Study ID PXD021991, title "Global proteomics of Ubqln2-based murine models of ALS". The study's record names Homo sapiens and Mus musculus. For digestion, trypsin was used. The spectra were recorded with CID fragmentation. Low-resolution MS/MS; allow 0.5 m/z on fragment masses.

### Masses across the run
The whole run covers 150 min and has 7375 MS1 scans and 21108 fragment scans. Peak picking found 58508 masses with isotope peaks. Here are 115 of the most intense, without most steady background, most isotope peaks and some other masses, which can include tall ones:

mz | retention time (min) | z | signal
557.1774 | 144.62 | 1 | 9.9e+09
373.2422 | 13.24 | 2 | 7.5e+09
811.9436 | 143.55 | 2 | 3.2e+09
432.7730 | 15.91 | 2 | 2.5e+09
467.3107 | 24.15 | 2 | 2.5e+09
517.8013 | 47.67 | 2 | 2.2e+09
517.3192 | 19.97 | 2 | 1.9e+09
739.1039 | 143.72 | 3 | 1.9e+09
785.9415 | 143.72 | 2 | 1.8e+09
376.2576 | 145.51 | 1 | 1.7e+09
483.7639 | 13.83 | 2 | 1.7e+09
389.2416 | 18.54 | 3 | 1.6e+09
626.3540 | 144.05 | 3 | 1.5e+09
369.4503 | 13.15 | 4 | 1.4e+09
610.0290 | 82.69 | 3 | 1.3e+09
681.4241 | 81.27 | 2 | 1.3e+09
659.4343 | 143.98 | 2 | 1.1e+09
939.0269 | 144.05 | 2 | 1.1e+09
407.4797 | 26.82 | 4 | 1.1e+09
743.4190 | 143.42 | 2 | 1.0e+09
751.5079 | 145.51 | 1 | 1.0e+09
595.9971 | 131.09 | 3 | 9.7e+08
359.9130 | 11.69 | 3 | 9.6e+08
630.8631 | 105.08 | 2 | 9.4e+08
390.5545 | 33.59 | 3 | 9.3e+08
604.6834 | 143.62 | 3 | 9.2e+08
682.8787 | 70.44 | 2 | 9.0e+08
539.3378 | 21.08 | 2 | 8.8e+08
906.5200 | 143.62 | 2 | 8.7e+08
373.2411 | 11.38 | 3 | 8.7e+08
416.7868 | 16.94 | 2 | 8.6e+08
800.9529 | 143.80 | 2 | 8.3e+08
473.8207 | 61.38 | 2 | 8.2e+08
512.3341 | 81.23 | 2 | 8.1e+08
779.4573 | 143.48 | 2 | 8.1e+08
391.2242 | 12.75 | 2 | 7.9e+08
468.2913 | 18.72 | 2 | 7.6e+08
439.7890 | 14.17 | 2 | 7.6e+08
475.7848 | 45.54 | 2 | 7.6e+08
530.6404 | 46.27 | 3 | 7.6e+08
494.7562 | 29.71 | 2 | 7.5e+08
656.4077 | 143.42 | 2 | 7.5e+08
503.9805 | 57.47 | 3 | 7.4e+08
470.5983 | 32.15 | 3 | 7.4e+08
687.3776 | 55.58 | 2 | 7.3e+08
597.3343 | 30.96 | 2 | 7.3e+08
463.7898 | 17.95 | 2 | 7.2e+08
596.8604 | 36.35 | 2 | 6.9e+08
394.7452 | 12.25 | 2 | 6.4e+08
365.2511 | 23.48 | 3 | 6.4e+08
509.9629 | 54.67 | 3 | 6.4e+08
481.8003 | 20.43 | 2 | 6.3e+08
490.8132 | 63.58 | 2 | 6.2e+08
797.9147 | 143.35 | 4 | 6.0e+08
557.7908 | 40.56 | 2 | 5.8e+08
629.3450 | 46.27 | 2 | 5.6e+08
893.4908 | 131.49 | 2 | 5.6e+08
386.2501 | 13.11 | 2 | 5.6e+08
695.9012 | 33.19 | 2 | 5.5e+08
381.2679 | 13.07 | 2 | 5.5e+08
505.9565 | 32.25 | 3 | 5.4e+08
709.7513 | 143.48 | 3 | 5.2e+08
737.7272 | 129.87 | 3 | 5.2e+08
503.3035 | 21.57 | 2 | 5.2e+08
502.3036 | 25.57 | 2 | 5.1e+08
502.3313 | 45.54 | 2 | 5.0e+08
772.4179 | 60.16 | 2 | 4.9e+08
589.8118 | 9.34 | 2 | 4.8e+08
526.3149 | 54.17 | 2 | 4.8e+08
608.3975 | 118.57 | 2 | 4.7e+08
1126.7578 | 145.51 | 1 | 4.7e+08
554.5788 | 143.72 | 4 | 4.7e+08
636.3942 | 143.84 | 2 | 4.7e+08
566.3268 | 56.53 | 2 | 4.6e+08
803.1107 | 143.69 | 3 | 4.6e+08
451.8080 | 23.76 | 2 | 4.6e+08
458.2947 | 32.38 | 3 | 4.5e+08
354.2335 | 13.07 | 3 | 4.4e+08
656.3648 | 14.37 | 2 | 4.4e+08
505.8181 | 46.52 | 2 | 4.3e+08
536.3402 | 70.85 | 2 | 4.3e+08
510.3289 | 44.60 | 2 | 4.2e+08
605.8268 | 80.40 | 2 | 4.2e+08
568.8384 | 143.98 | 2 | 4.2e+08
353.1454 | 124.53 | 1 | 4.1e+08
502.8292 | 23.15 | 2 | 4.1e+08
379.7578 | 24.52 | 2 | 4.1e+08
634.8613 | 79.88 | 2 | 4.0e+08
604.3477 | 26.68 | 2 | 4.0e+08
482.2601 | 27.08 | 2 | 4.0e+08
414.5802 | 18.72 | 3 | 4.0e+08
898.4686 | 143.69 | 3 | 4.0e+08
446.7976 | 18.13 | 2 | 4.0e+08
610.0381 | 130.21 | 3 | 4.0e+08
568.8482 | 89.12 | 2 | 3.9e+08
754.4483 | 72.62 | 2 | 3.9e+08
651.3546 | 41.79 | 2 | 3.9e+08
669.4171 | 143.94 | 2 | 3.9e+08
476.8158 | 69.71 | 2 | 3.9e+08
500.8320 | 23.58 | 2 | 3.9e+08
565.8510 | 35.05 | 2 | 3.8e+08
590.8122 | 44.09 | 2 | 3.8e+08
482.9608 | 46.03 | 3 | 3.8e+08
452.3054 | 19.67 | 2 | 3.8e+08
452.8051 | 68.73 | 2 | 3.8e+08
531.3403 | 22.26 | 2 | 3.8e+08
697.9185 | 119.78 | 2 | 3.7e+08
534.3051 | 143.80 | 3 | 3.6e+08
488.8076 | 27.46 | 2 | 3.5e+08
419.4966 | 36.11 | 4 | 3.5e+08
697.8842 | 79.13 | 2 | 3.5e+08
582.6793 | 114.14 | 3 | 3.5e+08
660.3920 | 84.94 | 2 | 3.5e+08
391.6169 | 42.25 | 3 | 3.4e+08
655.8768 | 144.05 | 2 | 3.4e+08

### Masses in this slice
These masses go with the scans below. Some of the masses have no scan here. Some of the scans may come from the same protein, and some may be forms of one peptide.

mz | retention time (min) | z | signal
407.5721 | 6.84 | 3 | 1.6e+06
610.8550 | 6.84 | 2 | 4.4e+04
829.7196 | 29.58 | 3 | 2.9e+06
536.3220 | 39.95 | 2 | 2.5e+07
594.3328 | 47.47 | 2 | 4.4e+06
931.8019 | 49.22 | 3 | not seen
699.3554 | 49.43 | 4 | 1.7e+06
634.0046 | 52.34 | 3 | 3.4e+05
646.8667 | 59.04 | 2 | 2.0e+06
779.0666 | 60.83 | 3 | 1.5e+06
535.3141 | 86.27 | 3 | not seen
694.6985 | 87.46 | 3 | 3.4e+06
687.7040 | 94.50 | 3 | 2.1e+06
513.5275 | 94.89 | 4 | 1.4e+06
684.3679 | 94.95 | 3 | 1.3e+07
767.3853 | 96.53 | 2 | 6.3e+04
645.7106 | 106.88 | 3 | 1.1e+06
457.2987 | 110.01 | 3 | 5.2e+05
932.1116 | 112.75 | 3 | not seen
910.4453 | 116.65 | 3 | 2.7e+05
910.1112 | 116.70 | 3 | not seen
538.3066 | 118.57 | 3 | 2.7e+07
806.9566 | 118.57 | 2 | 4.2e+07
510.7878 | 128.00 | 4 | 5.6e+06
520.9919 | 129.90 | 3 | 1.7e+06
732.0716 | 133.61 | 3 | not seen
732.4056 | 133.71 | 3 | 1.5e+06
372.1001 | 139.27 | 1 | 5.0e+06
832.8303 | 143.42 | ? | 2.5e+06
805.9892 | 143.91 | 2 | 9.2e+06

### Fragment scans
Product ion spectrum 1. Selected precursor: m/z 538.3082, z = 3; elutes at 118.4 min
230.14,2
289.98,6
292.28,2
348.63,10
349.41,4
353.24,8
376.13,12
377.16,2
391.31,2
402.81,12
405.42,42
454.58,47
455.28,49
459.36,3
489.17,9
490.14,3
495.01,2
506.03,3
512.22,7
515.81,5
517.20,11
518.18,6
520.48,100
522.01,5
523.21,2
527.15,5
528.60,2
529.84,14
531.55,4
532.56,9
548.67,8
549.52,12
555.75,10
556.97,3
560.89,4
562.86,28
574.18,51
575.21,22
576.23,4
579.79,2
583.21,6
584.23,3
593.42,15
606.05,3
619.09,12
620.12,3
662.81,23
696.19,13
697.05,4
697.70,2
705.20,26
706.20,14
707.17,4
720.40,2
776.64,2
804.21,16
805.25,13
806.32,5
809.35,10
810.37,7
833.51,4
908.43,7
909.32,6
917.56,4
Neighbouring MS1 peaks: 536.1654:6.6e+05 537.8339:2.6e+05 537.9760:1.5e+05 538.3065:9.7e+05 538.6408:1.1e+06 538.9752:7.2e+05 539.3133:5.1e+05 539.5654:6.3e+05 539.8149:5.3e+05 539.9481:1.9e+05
Suggested sequence: (tmt)-QPQLIVMGNLDR - 99%
Ion assignments: b7^2 at 520.48; y5 at 574.18; b6^2 at 454.58; b5^2 at 405.42; y6 at 705.20; b10^2 at 662.81; y5+i at 575.21; y7 at 804.21; y6+i at 706.20; b4 at 696.19; y7^2 at 402.81; y4 at 517.20; b4^2 at 348.63; b5 at 809.35; p-H2O^3 at 532.56; y6^2 at 353.24; b6 at 908.43; b3 at 583.21; y2 at 289.98; y9^2 at 515.81; b4+i at 697.05; b3+i at 584.23; y8^2 at 459.36; y10^2 at 579.79

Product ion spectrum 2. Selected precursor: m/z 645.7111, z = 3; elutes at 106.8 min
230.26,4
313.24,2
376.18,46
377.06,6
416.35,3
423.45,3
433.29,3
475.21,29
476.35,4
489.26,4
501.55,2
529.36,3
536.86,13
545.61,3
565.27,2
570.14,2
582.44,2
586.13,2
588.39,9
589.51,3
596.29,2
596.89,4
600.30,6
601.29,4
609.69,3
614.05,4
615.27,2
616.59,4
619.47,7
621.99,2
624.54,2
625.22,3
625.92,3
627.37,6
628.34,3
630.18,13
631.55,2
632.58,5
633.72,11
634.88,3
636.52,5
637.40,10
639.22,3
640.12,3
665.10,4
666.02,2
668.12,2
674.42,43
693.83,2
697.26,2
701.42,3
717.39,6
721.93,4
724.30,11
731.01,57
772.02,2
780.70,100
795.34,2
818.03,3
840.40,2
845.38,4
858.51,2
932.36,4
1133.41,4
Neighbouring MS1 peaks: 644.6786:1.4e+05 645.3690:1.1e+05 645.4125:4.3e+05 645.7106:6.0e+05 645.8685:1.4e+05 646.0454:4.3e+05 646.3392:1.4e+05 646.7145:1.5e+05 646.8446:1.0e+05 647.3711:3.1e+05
Suggested sequence: (tmt)-SVLATGSSSAQELVK(tmt) - 99%
Ion assignments: b14^2 at 780.70; b13^2 at 731.01; y1 at 376.18; b12^2 at 674.42; y2 at 475.21; b10-H2O^2 or y8-H2O^2 at 536.86; y3 at 588.39; y4 at 717.39; y1+i at 377.06; b4 at 600.30; b8 at 932.36; y2+i at 476.35; b5 at 701.42; b3 at 529.36; y3+i at 589.51

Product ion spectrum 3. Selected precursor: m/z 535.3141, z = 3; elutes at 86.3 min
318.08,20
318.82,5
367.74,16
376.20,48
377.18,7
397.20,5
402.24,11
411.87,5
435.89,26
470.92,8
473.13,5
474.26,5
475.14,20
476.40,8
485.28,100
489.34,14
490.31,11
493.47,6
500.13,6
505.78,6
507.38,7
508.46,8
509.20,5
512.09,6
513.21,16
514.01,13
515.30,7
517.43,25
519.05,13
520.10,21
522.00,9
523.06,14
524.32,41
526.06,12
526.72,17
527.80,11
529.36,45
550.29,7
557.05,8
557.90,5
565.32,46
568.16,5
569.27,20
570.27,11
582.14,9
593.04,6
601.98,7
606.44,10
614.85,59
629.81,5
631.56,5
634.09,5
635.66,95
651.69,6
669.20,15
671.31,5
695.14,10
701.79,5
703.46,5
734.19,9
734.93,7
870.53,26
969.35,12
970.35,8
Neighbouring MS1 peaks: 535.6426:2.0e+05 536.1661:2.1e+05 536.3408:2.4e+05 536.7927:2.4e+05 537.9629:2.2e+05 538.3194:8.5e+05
Suggested sequence: (tmt)-LVANNEVC(cam)VK(tmt) - 99%
Ion assignments: a3 or b7^2 at 485.28; b9^2 at 614.85; y1 at 376.20; b8^2 at 565.32; p-H2O^3 at 529.36; b6^2 at 435.89; b6 at 870.53; y3^2 at 318.08; y2 at 475.14; y4^2 at 367.74; b3 at 513.21; y6^2 at 489.34; b7 at 969.35; y4 at 734.19; y8^2 at 582.14; b7+i at 970.35; y1+i at 377.18

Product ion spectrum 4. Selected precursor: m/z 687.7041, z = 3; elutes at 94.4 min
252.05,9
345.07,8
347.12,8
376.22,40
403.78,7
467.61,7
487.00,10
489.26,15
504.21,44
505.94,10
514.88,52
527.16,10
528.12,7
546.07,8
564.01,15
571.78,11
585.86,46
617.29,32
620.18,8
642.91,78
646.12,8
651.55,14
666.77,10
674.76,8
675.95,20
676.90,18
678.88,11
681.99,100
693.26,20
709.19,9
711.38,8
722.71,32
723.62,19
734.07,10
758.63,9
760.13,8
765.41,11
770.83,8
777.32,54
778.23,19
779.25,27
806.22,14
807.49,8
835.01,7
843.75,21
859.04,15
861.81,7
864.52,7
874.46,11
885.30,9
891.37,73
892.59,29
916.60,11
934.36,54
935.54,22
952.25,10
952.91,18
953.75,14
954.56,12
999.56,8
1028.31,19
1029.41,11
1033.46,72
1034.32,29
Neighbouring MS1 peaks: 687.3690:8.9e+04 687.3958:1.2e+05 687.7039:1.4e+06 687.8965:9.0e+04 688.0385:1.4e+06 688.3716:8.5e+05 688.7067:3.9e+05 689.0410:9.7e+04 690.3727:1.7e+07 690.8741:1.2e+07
Suggested sequence: (tmt)-DNSFLQVHNC(cam)IQK(tmt) - 99%
Ion assignments: p-H2O^3 at 681.99; b9^2 at 642.91; y5 at 891.37; b7 at 1033.46; y4 at 777.32; b6 at 934.36; y6^2 at 514.88; b8^2 at 585.86; y2 at 504.21; y1 at 376.22; b10^2 at 722.71; y3 at 617.29; b7+i at 1034.32; b11^2 at 779.25; b6+i at 935.54; b4 at 693.26; y6 at 1028.31; y4+i at 778.23; y12^2 at 859.04; b5 at 806.22; y6+i at 1029.41; y10^2 at 758.63; b3 at 546.07; b1 at 345.07; b4^2 at 347.12; b5^2 at 403.78; b6^2 at 467.61

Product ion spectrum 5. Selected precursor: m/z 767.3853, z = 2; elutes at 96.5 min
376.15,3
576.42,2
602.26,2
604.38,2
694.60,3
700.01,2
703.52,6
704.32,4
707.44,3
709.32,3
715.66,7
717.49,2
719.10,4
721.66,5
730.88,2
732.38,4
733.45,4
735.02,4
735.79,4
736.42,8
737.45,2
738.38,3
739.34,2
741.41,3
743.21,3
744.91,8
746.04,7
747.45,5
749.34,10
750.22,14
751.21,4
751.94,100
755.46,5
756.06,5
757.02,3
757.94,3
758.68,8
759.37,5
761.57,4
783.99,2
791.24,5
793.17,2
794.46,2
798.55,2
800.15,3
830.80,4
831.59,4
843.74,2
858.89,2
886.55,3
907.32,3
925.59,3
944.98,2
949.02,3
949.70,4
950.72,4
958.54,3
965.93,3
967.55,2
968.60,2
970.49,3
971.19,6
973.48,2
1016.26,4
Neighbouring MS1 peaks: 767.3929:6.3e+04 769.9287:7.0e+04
Suggested sequence: unidentified

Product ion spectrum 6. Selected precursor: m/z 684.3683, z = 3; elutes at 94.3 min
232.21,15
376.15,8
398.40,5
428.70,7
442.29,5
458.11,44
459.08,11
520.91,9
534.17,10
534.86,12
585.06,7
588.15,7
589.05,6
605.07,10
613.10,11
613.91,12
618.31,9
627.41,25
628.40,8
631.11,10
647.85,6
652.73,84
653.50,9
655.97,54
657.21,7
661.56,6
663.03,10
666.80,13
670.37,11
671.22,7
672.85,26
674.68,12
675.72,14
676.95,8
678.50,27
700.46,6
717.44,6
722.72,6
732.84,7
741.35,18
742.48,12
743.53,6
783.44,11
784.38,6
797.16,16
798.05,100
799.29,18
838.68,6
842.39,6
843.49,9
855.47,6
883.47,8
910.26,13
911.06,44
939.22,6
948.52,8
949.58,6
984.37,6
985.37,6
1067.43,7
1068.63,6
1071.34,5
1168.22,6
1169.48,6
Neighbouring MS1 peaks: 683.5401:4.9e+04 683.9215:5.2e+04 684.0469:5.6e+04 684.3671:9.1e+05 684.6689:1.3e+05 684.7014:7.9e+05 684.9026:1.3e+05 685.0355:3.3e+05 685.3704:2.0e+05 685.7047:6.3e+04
Suggested sequence: (tmt)-RPLLSSPSWGGPEPEGR - 99%
Ion assignments: b10^2 at 655.97; y4 at 458.11; p-H2O^3 at 678.50; b9^2 at 627.41; y7 at 741.35; y2 at 232.21; b15^2 at 910.26; y4+i at 459.08; b8^2 at 534.17; b9-H2O^2 at 618.31; b6 at 883.47; b8 at 1067.43; b12^2 at 732.84; y11^2 at 585.06; y9 at 984.37; b16^2 at 939.22; a6 at 855.47; b6^2 at 442.29; y10 at 1071.34

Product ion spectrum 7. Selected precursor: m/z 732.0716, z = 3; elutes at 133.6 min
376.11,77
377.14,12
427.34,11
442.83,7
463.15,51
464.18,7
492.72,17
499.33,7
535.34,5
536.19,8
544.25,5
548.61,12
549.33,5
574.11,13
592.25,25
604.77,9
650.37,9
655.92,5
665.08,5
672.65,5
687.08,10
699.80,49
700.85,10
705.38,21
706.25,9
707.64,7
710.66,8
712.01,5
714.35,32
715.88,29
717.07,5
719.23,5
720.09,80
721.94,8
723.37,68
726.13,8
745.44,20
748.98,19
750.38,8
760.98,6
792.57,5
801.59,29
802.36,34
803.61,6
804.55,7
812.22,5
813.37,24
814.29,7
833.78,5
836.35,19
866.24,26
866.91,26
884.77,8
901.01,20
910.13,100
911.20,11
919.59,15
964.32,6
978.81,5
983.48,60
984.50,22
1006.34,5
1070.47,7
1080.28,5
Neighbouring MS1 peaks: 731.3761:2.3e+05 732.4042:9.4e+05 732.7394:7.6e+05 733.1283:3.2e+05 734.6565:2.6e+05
Suggested sequence: (tmt)-QSVAVVAVSC(cam)C(cam)VIESK(tmt) - 99%
Ion assignments: b15^2 at 910.13; y1 at 376.11; b8 at 983.48; y2 at 463.15; b13^2 at 802.36; b5 at 714.35; y3 at 592.25; b6 at 813.37; b8+i at 984.50; y4 at 705.38; b15-H2O^2 at 901.01; b12^2 at 745.44; b8^2 at 492.72; y1+i at 377.14; y4+i at 706.25; b9 at 1070.47; y2+i at 464.18; b6+i at 814.29; b3 at 544.25; y9^2 at 655.92

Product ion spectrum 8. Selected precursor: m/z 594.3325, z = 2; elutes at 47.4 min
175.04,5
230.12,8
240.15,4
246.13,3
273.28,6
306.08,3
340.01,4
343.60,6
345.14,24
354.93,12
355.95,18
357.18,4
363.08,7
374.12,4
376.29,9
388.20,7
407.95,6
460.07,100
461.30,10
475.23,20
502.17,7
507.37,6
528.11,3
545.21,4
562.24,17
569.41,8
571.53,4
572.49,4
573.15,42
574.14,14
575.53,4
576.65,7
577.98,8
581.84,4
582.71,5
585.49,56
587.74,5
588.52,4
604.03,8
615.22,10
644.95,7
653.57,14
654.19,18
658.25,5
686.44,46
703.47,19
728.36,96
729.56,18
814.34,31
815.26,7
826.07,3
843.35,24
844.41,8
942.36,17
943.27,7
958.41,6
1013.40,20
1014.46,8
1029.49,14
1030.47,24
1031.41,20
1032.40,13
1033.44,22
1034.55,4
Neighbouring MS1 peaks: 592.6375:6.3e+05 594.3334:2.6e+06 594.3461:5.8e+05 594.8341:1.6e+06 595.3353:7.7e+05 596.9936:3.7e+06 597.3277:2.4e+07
Suggested sequence: (tmt)-DDLLQQAR - 99%
Ion assignments: b2 at 460.07; y6 at 728.36; p-H2O^2 at 585.49; b4 at 686.44; b3 at 573.15; b5 at 814.34; y7 at 843.35; b1 at 345.14; b7 at 1013.40; b6 at 942.36; b3+i at 574.14; y5 at 615.22; y7+i at 844.41; b7+i at 1014.46; b5+i at 815.26; b6+i at 943.27; y4 at 502.17; a4 at 658.25; y1 at 175.04; a3 at 545.21; y3 at 374.12; y2 at 246.13

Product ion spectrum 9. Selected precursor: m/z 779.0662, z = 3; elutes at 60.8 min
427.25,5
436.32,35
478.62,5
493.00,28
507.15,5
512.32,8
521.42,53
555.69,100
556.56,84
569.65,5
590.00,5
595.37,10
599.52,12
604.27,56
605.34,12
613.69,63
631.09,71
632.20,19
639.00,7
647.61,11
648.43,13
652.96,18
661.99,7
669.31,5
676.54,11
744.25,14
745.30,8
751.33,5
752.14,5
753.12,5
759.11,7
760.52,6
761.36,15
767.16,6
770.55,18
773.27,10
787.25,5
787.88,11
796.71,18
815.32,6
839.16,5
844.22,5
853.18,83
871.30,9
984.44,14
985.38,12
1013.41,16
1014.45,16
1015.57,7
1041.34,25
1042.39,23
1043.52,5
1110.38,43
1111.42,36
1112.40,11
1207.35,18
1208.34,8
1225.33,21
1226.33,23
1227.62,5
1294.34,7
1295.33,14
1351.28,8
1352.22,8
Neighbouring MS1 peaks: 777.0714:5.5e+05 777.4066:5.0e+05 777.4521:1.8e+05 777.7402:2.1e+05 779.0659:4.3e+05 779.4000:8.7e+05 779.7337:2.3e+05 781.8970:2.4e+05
Suggested sequence: (tmt)-QSSHSDLGPSPPTALPSSANR - 99%
Ion assignments: y11^2 at 555.69; b15^2 or b6-H2O at 853.18; y6 at 631.09; b10^2 at 613.69; b10-H2O^2 at 604.27; b8^2 at 521.42; y11 at 1110.38; y11+i at 1111.42; b6^2 at 436.32; b8 at 1041.34; b10 at 1225.33; y6+i at 632.20; b14^2 at 796.71; b10-H2O at 1207.35; y10 at 1013.41; b13^2 at 761.36; b7 at 984.44; y7 at 744.25; y12^2 at 599.52; y13^2 at 647.61; y14^2 at 676.54; p-H2O^3 at 773.27; b6 at 871.30; b10-H2O+i at 1208.34; y7+i at 745.30; y13 at 1294.34; b11^2 at 661.99; y8 at 815.32; b9^2 at 569.65; y10^2 at 507.15; b14-H2O^2 at 787.25; b4 at 669.31

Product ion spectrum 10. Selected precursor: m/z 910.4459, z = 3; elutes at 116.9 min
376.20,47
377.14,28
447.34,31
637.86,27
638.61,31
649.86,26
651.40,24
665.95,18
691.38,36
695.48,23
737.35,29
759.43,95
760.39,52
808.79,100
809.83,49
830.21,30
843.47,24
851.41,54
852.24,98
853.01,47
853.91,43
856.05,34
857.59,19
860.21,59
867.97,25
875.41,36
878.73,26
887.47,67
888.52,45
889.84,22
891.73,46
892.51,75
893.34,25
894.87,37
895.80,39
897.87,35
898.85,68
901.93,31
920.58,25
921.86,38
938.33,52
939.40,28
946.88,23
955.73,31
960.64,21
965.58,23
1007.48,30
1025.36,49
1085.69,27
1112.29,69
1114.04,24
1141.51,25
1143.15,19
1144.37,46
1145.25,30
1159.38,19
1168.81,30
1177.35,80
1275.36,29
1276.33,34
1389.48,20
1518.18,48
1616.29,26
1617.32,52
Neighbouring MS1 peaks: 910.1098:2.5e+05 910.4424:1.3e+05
Suggested sequence: (tmt)-TGDTNANQIMLEVSSSC(cam)DEAK(tmt) selected as M+1 - 99%
Ion assignments: b13^2 at 808.79; b14^2 at 852.24; b12^2 at 759.43; b20^2 at 1177.35; y8 at 1112.29; y5 at 851.41; y6 at 938.33; y7 at 1025.36; y1 at 376.20; b9 at 1144.37; b15^2 at 895.80; y4 at 691.38; b10^2 at 638.61; y2 at 447.34; b9+i at 1145.25; y7-H2O at 1007.48; b10 at 1275.36; b19^2 at 1141.51; b14-H2O^2 at 843.47

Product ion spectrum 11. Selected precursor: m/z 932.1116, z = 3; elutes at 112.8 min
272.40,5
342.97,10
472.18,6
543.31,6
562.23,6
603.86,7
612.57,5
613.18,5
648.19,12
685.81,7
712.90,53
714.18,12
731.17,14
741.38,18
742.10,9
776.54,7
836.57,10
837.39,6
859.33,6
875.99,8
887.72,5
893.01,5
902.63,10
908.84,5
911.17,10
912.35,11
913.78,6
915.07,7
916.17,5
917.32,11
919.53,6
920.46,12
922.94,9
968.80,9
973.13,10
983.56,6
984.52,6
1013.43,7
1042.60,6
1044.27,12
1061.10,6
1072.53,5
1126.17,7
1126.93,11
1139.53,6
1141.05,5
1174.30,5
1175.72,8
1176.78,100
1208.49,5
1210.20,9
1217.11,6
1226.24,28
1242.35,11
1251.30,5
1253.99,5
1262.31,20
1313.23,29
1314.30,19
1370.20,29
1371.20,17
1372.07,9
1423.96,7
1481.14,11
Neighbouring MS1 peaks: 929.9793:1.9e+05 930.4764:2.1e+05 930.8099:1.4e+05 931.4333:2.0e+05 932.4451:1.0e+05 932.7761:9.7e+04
Suggested sequence: (tmt)-SMFLQM(ox)GTTAGPPGEAGGGAGMAEAPR - 80% or (tmt)-SM(ox)FLQMGTTAGPPGEAGGGAGMAEAPR - 15%
The doubt is over which residue is modified.
Ion assignments for the leading candidate: y16^2 at 712.90; b10 at 1313.23; b11 at 1370.20; b24^2 at 1226.24; b25^2 at 1262.31; b10+i at 1314.30; y17^2 at 741.38; b11+i at 1371.20; y7 at 731.17; y12 at 1044.27; y7-NH3 at 714.18; b22^2 at 1126.93; b9 at 1242.35; y3 at 342.97; b16^2 at 911.17; y11 at 973.13; b18^2 at 968.80; b15^2 at 875.99; y18^2 at 776.54; y9 at 859.33; y4 at 472.18

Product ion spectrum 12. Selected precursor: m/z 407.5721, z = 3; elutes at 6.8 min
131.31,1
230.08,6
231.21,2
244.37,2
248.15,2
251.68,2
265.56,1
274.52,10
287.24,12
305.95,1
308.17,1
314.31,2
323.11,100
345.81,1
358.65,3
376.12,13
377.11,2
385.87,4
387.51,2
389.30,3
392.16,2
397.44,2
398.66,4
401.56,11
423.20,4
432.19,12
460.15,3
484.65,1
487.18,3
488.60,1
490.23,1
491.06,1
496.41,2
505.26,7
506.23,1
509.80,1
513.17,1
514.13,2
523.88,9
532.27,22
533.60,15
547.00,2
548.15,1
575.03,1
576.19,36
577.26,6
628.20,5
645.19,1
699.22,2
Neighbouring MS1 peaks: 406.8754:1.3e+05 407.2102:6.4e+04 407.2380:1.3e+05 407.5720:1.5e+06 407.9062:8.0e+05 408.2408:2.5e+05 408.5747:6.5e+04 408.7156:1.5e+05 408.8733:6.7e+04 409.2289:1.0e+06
Suggested sequence: (tmt)-RGSDAEK(tmt) - 99%
Ion assignments: b4^2 at 323.11; y3 at 576.19; y1 at 376.12; p-H2O^3 at 401.56; y2 at 505.26; y3+i at 577.26; b4-NH3 at 628.20; b6^2 at 423.20; b5^2 at 358.65; y2-H2O at 487.18; y1+i at 377.11; y2+i at 506.23

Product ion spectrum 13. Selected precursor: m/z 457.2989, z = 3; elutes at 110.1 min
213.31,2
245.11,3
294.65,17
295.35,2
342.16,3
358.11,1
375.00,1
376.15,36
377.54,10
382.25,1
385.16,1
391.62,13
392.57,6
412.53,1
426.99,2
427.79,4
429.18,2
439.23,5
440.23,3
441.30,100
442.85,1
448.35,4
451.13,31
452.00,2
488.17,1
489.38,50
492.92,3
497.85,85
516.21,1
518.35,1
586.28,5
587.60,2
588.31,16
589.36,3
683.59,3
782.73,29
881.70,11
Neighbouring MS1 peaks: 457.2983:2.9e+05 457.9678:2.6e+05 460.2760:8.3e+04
Suggested sequence: (tmt)-QIDPVVLK(tmt) - 99%
Ion assignments: b6^2 at 441.30; b7^2 at 497.85; y2 at 489.38; y1 at 376.15; p-H2O^3 at 451.13; b5 at 782.73; y3^2 at 294.65; y3 at 588.31; b5^2 at 391.62; b6 at 881.70; b3 at 586.28; y3+i at 589.36; b4 at 683.59; b4^2 at 342.16; y2^2 at 245.11

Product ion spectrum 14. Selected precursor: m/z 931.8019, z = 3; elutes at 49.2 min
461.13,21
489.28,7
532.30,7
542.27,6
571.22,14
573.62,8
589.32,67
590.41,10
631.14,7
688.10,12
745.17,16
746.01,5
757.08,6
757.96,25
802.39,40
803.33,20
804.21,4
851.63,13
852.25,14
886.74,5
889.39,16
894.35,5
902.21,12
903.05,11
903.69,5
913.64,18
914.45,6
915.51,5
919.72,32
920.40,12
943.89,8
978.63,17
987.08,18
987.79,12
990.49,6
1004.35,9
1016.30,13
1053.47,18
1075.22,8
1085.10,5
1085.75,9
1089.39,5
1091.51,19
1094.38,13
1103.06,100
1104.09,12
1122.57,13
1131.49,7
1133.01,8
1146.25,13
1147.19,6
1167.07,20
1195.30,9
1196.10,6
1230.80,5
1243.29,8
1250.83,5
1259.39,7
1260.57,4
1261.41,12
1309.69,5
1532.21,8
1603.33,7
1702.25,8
Suggested sequence: (tmt)-STAGTGASAAAAGGGGSAAVTTSGGVGAGAGTR - 99%
Ion assignments: b26^2 at 1103.06; y7 at 589.32; y10 or b19^2 at 802.39; b18-H2O^2 at 757.96; y5 at 461.13; b28^2 at 1167.07; y13 at 1091.51; b25^2 at 1053.47; y11 at 889.39; y9 at 745.17; y7-H2O at 571.22; b20^2 at 852.25; b12 at 1146.25; b27-H2O^2 at 1122.57; y15 at 1261.41; y8 or b16^2 at 688.10; b21^2 at 902.21; y7+i at 590.41; b10 at 1004.35; b29^2 at 1195.30; b22-H2O^2 at 943.89; b11 at 1075.22; y6 at 532.30; b3 at 489.28; b27^2 at 1131.49; b31^2 at 1259.39; b12+i at 1147.19; y12 at 990.49; y9+i at 746.01

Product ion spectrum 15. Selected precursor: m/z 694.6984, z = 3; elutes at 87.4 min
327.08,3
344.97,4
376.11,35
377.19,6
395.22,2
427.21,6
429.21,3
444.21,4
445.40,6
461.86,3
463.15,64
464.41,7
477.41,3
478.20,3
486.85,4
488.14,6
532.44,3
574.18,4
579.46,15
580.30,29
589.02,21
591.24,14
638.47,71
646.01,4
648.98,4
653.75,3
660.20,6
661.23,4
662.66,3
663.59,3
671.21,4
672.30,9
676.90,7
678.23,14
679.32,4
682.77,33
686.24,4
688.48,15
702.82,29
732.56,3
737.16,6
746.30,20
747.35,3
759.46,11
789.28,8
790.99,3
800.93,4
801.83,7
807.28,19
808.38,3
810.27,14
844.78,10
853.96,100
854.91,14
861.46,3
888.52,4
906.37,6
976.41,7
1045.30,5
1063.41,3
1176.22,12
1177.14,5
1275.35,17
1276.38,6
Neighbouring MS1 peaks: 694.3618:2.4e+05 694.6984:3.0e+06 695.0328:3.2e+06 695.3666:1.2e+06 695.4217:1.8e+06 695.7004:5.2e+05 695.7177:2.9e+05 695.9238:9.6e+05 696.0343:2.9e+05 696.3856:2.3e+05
Suggested sequence: (tmt)-EESLAGC(cam)SLVESQSK(tmt) - 99%
Ion assignments: b14^2 at 853.96; b10^2 at 638.47; y2 at 463.15; y1 at 376.11; b11^2 at 702.82; b9^2 at 589.02; b12^2 at 746.30; y5 at 807.28; b10 at 1275.35; b13^2 at 810.27; y4 at 678.23; y3 at 591.24; b9 at 1176.22; b5 at 759.46; b14-H2O^2 at 844.78; b7 at 976.41; b10+i at 1276.38; y6 at 906.37; y1+i at 377.19; b2 at 488.14; b9+i at 1177.14; b8-H2O at 1045.30; y3-NH3 at 574.18; y4+i at 679.32; y5+i at 808.38; b8 at 1063.41

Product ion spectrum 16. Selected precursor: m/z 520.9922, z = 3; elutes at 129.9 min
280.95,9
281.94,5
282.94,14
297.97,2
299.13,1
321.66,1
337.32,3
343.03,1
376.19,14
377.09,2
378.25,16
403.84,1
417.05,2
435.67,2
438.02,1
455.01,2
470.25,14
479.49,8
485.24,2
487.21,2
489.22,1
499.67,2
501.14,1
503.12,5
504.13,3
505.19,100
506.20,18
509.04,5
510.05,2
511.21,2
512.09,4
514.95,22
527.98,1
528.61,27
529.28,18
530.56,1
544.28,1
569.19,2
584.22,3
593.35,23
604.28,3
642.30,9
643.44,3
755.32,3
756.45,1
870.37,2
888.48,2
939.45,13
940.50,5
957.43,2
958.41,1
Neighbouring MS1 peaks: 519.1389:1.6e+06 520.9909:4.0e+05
Suggested sequence: (tmt)-TVVLLDSVEK(tmt) - 99%
Ion assignments: y2 at 505.19; b8^2 at 528.61; b9^2 at 593.35; p-H2O^3 at 514.95; b3 at 529.28; y2+i at 506.20; b5^2 at 378.25; y1 at 376.19; b7-H2O^2 at 470.25; b7-H2O at 939.45; b4 at 642.30; b7^2 at 479.49; b7-H2O+i at 940.50; b5 at 755.32; b4+i at 643.44; y3 at 604.28; b9-H2O^2 at 584.22; b6^2 at 435.67; y2-H2O at 487.21; y1+i at 377.09; b7 at 957.43; b6 at 870.37; b3-H2O at 511.21; b5+i at 756.45; b7+i at 958.41

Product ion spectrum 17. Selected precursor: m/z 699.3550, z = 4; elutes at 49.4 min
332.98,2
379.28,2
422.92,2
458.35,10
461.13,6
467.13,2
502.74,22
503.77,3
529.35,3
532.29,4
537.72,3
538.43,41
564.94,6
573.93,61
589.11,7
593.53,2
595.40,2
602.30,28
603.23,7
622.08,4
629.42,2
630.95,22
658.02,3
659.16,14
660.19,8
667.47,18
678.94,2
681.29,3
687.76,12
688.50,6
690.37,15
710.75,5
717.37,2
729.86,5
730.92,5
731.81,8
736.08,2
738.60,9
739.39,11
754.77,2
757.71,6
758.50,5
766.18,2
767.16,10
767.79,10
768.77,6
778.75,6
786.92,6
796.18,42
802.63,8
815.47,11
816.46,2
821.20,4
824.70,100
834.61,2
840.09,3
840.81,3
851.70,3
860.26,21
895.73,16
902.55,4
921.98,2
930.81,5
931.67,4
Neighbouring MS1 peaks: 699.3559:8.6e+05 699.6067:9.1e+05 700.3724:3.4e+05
Suggested sequence: (tmt)-STAGTGASAAAAGGGGSAAVTTSGGVGAGAGTR selected as M+1 - 99%
Ion assignments: y21^2 at 824.70; b12^2 at 573.93; y20^2 at 796.18; b11^2 at 538.43; b10^2 at 502.74; y22^2 at 860.26; y23^2 at 895.73; b16^2 at 687.76; y21-H2O^2 at 815.47; y19^2 at 767.79; b17^2 at 731.81; y6 at 532.29

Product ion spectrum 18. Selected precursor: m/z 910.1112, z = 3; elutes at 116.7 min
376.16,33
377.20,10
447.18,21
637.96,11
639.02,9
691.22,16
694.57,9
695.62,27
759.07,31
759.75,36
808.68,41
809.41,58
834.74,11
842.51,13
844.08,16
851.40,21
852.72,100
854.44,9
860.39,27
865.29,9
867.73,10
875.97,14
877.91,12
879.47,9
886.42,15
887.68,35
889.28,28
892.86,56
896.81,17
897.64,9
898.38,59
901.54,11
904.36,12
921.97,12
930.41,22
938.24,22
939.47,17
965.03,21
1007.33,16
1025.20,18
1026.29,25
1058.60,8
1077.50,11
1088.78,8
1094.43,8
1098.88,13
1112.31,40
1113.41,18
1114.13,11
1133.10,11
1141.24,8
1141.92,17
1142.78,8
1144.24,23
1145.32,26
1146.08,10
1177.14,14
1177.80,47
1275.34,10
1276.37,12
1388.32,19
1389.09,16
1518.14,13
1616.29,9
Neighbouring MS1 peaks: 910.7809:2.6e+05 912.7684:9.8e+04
Suggested sequence: (tmt)-TGDTNANQIMLEVSSSC(cam)DEAK(tmt) - 99%
Ion assignments: b14^2 at 852.72; b13^2 at 809.41; y8 at 1112.31; b12^2 at 759.75; y1 at 376.16; b9 at 1144.24; y6 at 938.24; b16-H2O^2 at 930.41; y5 at 851.40; y2 at 447.18; y7 at 1025.20; y4 at 691.22; y7-H2O at 1007.33; b20^2 at 1177.14; y1+i at 377.20; b10 at 1275.34; b11^2 at 694.57; b19^2 at 1141.24; y8-H2O at 1094.43

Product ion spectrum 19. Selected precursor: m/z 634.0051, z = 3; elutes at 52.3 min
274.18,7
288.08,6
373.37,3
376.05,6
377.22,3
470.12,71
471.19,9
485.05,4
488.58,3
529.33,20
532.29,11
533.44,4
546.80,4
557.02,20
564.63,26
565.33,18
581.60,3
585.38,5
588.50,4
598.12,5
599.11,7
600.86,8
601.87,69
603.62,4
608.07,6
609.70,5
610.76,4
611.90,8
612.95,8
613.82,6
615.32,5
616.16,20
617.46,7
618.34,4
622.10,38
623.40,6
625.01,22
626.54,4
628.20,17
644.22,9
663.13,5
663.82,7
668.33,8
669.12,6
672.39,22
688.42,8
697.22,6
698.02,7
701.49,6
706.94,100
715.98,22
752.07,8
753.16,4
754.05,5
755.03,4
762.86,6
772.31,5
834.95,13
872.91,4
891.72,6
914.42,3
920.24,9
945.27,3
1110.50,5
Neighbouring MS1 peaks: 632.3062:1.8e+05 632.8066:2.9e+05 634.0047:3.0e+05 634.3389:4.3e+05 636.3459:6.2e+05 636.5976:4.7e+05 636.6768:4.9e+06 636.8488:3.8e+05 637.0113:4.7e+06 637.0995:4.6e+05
Suggested sequence: (tmt)-GTPALTSEAAQSSPPTR - 99%
Ion assignments: b13-H2O^2 at 706.94; y4 at 470.12; b10^2 at 564.63; b13^2 at 715.98; b12^2 at 672.39; y12^2 at 616.16; b9^2 at 529.33; p-H2O^3 at 628.20; y6 at 644.22; y4+i at 471.19; y7 at 772.31; b10-H2O at 1110.50; y9 at 914.42

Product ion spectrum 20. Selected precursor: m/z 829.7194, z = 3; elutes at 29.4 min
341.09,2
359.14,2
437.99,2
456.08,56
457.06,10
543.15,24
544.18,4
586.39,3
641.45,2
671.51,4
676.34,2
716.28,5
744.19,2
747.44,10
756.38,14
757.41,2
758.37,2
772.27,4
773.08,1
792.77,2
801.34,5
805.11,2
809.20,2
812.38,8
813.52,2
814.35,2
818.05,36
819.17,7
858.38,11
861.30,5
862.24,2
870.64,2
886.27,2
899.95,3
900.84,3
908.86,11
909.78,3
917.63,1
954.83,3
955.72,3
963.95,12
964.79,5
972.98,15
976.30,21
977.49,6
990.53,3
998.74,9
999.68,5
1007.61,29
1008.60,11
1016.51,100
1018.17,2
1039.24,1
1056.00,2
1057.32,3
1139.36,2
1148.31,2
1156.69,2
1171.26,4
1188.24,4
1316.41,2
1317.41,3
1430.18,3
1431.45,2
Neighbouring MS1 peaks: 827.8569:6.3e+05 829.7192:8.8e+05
Suggested sequence: (tmt)-FQGNANDPDQNGNNTQSPPSR - 99%
Ion assignments: b17^2 at 1016.51; y4 at 456.08; b17-H2O^2 at 1007.61; y5 at 543.15; b7 at 976.30; b16^2 at 972.98; y14^2 at 756.38; b14^2 at 858.38; b15^2 at 908.86; y4+i at 457.06; b5 or y14-H2O^2 at 747.44; b7+i at 977.49; b13^2 at 801.34; b6 at 861.30; y7 at 772.27; b9 at 1188.24; y11^2 at 586.39; y10 at 1057.32; b15-H2O^2 at 899.95; y8 at 886.27; b12^2 at 744.19; b10 at 1316.41; b6+i at 862.24; y7+i at 773.08

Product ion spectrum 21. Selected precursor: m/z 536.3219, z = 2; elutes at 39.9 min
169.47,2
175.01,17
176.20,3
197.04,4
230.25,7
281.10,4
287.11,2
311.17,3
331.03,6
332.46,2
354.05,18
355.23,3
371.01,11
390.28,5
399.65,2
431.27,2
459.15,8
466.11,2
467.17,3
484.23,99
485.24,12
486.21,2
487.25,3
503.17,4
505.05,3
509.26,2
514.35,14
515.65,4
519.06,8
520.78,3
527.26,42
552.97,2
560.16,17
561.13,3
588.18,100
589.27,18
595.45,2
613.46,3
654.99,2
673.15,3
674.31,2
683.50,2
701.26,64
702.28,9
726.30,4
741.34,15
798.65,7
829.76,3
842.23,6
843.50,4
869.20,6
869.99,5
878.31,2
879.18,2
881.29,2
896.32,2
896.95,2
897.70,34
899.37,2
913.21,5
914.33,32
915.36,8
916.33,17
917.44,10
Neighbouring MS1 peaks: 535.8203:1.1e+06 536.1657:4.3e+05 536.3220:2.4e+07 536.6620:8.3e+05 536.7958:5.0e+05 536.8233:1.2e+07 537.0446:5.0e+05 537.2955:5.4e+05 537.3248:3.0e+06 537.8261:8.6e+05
Suggested sequence: (tmt)-TQELPVR - 99%
Ion assignments: b3 at 588.18; y4 at 484.23; b4 at 701.26; p-H2O^2 at 527.26; y3-NH3 at 354.05; b3+i at 589.27; y1 at 175.01; a3 at 560.16; y6 at 741.34; y4+i at 485.24; y3 or y6^2 at 371.01; b4+i at 702.28; b2 at 459.15; b1 at 331.03; y4-NH3 at 467.17; y3-NH3+i at 355.23

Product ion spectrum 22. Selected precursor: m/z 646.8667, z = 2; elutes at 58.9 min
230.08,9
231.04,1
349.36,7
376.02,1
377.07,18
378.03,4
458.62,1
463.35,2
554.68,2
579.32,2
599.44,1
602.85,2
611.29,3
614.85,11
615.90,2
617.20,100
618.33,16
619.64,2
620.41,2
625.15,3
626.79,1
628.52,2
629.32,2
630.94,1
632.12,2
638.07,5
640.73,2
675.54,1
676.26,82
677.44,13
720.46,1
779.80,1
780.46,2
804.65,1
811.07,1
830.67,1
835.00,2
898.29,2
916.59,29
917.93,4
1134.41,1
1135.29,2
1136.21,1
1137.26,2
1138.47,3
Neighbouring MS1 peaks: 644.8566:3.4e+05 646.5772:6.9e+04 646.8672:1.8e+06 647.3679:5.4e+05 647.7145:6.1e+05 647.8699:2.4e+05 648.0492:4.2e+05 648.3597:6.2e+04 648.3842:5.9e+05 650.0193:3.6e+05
Suggested sequence: (tmt)-FPSDPGSK(tmt) - 90%
Ion assignments: y4 at 617.20; b4 at 676.26; y7 at 916.59; b1 at 377.07; y4+i at 618.33; b4+i at 677.44; a1 at 349.36; p-H2O^2 at 638.07; b1+i at 378.03; y2 at 463.35

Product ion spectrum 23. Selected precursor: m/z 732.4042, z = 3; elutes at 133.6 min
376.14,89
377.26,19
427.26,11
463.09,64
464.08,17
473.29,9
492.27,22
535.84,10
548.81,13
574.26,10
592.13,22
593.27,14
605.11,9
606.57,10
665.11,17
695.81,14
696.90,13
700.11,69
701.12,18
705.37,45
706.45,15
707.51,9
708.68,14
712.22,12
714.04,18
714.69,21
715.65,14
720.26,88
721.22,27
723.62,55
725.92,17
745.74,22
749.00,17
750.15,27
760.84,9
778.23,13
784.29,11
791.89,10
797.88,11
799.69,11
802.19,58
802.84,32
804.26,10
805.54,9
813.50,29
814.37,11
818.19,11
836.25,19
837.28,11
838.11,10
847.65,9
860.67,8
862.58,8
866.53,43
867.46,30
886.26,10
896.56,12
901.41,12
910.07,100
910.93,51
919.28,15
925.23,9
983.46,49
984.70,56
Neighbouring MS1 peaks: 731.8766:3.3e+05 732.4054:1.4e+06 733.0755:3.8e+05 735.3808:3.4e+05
Suggested sequence: (tmt)-QSVAVVAVSC(cam)C(cam)VIESK(tmt) selected as M+1 - 99%
Ion assignments: b15^2 at 910.07; y1 at 376.14; y2 at 463.09; b13^2 at 802.19; b8 at 983.46; y4 at 705.37; b14^2 at 866.53; b6 at 813.50; b8^2 at 492.27; y3 at 592.13; y1+i at 377.26; y2+i at 464.08; y4+i at 706.45; b11^2 at 695.81; b6+i at 814.37; y3-H2O at 574.26; b9^2 at 535.84; y5 at 804.26

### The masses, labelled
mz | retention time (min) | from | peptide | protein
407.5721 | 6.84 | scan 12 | (tmt)-RGSDAEK(tmt) | Agap2
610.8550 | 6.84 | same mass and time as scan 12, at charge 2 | (tmt)-RGSDAEK(tmt) | Agap2
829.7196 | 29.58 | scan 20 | (tmt)-FQGNANDPDQNGNNTQSPPSR | Cttnbp2
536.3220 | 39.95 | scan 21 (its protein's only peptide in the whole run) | (tmt)-TQELPVR | Arhgap39 (rests on one peptide)
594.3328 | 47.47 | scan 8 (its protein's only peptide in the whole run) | (tmt)-DDLLQQAR | Amfr (rests on one peptide)
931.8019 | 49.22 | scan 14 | (tmt)-STAGTGASAAAAGGGGSAAVTTSGGVGAGAGTR | Agap2
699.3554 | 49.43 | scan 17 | (tmt)-STAGTGASAAAAGGGGSAAVTTSGGVGAGAGTR selected as M+1 | Agap2
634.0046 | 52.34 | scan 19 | (tmt)-GTPALTSEAAQSSPPTR | Radil
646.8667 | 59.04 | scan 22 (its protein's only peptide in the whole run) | (tmt)-FPSDPGSK(tmt) | Hivep2 (rests on one peptide)
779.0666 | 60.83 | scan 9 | (tmt)-QSSHSDLGPSPPTALPSSANR | Cttnbp2
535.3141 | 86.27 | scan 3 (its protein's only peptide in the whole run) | (tmt)-LVANNEVC(cam)VK(tmt) | Klhl11 (rests on one peptide)
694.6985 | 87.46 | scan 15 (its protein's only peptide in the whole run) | (tmt)-EESLAGC(cam)SLVESQSK(tmt) | Islr2 (rests on one peptide)
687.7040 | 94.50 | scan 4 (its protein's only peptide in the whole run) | (tmt)-DNSFLQVHNC(cam)IQK(tmt) | Cacng2 (rests on one peptide)
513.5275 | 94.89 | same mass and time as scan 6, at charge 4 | (tmt)-RPLLSSPSWGGPEPEGR | Agap2
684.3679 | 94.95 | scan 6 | (tmt)-RPLLSSPSWGGPEPEGR | Agap2
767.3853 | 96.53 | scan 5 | not assigned | -
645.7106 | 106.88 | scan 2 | (tmt)-SVLATGSSSAQELVK(tmt) | Radil
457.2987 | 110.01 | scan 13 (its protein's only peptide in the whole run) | (tmt)-QIDPVVLK(tmt) | Commd3 (rests on one peptide)
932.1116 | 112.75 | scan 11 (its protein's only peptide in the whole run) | (tmt)-SMFLQM(ox)GTTAGPPGEAGGGAGMAEAPR (site uncertain) | Ppp1r9b (rests on one peptide)
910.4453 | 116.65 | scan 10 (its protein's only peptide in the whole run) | (tmt)-TGDTNANQIMLEVSSSC(cam)DEAK(tmt) selected as M+1 | Mtus2 (rests on one peptide)
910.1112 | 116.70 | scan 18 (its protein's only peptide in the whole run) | (tmt)-TGDTNANQIMLEVSSSC(cam)DEAK(tmt) | Mtus2 (rests on one peptide)
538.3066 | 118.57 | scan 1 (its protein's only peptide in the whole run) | (tmt)-QPQLIVMGNLDR | Pcdh1 (rests on one peptide)
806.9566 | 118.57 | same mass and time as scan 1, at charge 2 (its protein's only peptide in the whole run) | (tmt)-QPQLIVMGNLDR | Pcdh1 (rests on one peptide)
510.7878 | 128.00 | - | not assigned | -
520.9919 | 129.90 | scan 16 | (tmt)-TVVLLDSVEK(tmt) | Vps8
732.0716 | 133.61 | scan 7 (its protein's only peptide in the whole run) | (tmt)-QSVAVVAVSC(cam)C(cam)VIESK(tmt) | Rpp14 (rests on one peptide)
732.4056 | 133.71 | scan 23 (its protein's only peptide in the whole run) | (tmt)-QSVAVVAVSC(cam)C(cam)VIESK(tmt) selected as M+1 | Rpp14 (rests on one peptide)
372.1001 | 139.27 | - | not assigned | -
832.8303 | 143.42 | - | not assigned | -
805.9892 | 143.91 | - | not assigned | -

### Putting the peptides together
- Scans 2 and 19: 2 peptides of Ras-associating and dilute domain-containing protein (Radil, Q69Z89). These scans cover residues 109-123 and 223-239 of its 1099 residues.
- Scans 6, 12, 14 and 17: 3 peptides of Arf-GAP with GTPase, ANK repeat and PH domain-containing protein 2 (Agap2, Q3UHD9). These scans cover residues 142-158, 226-258 and 648-654 of its 1186 residues.
- Scans 9 and 20: 2 peptides of Cortactin-binding protein 2 (Cttnbp2, B9EJA2). These scans cover residues 358-378 and 449-469 of its 1648 residues.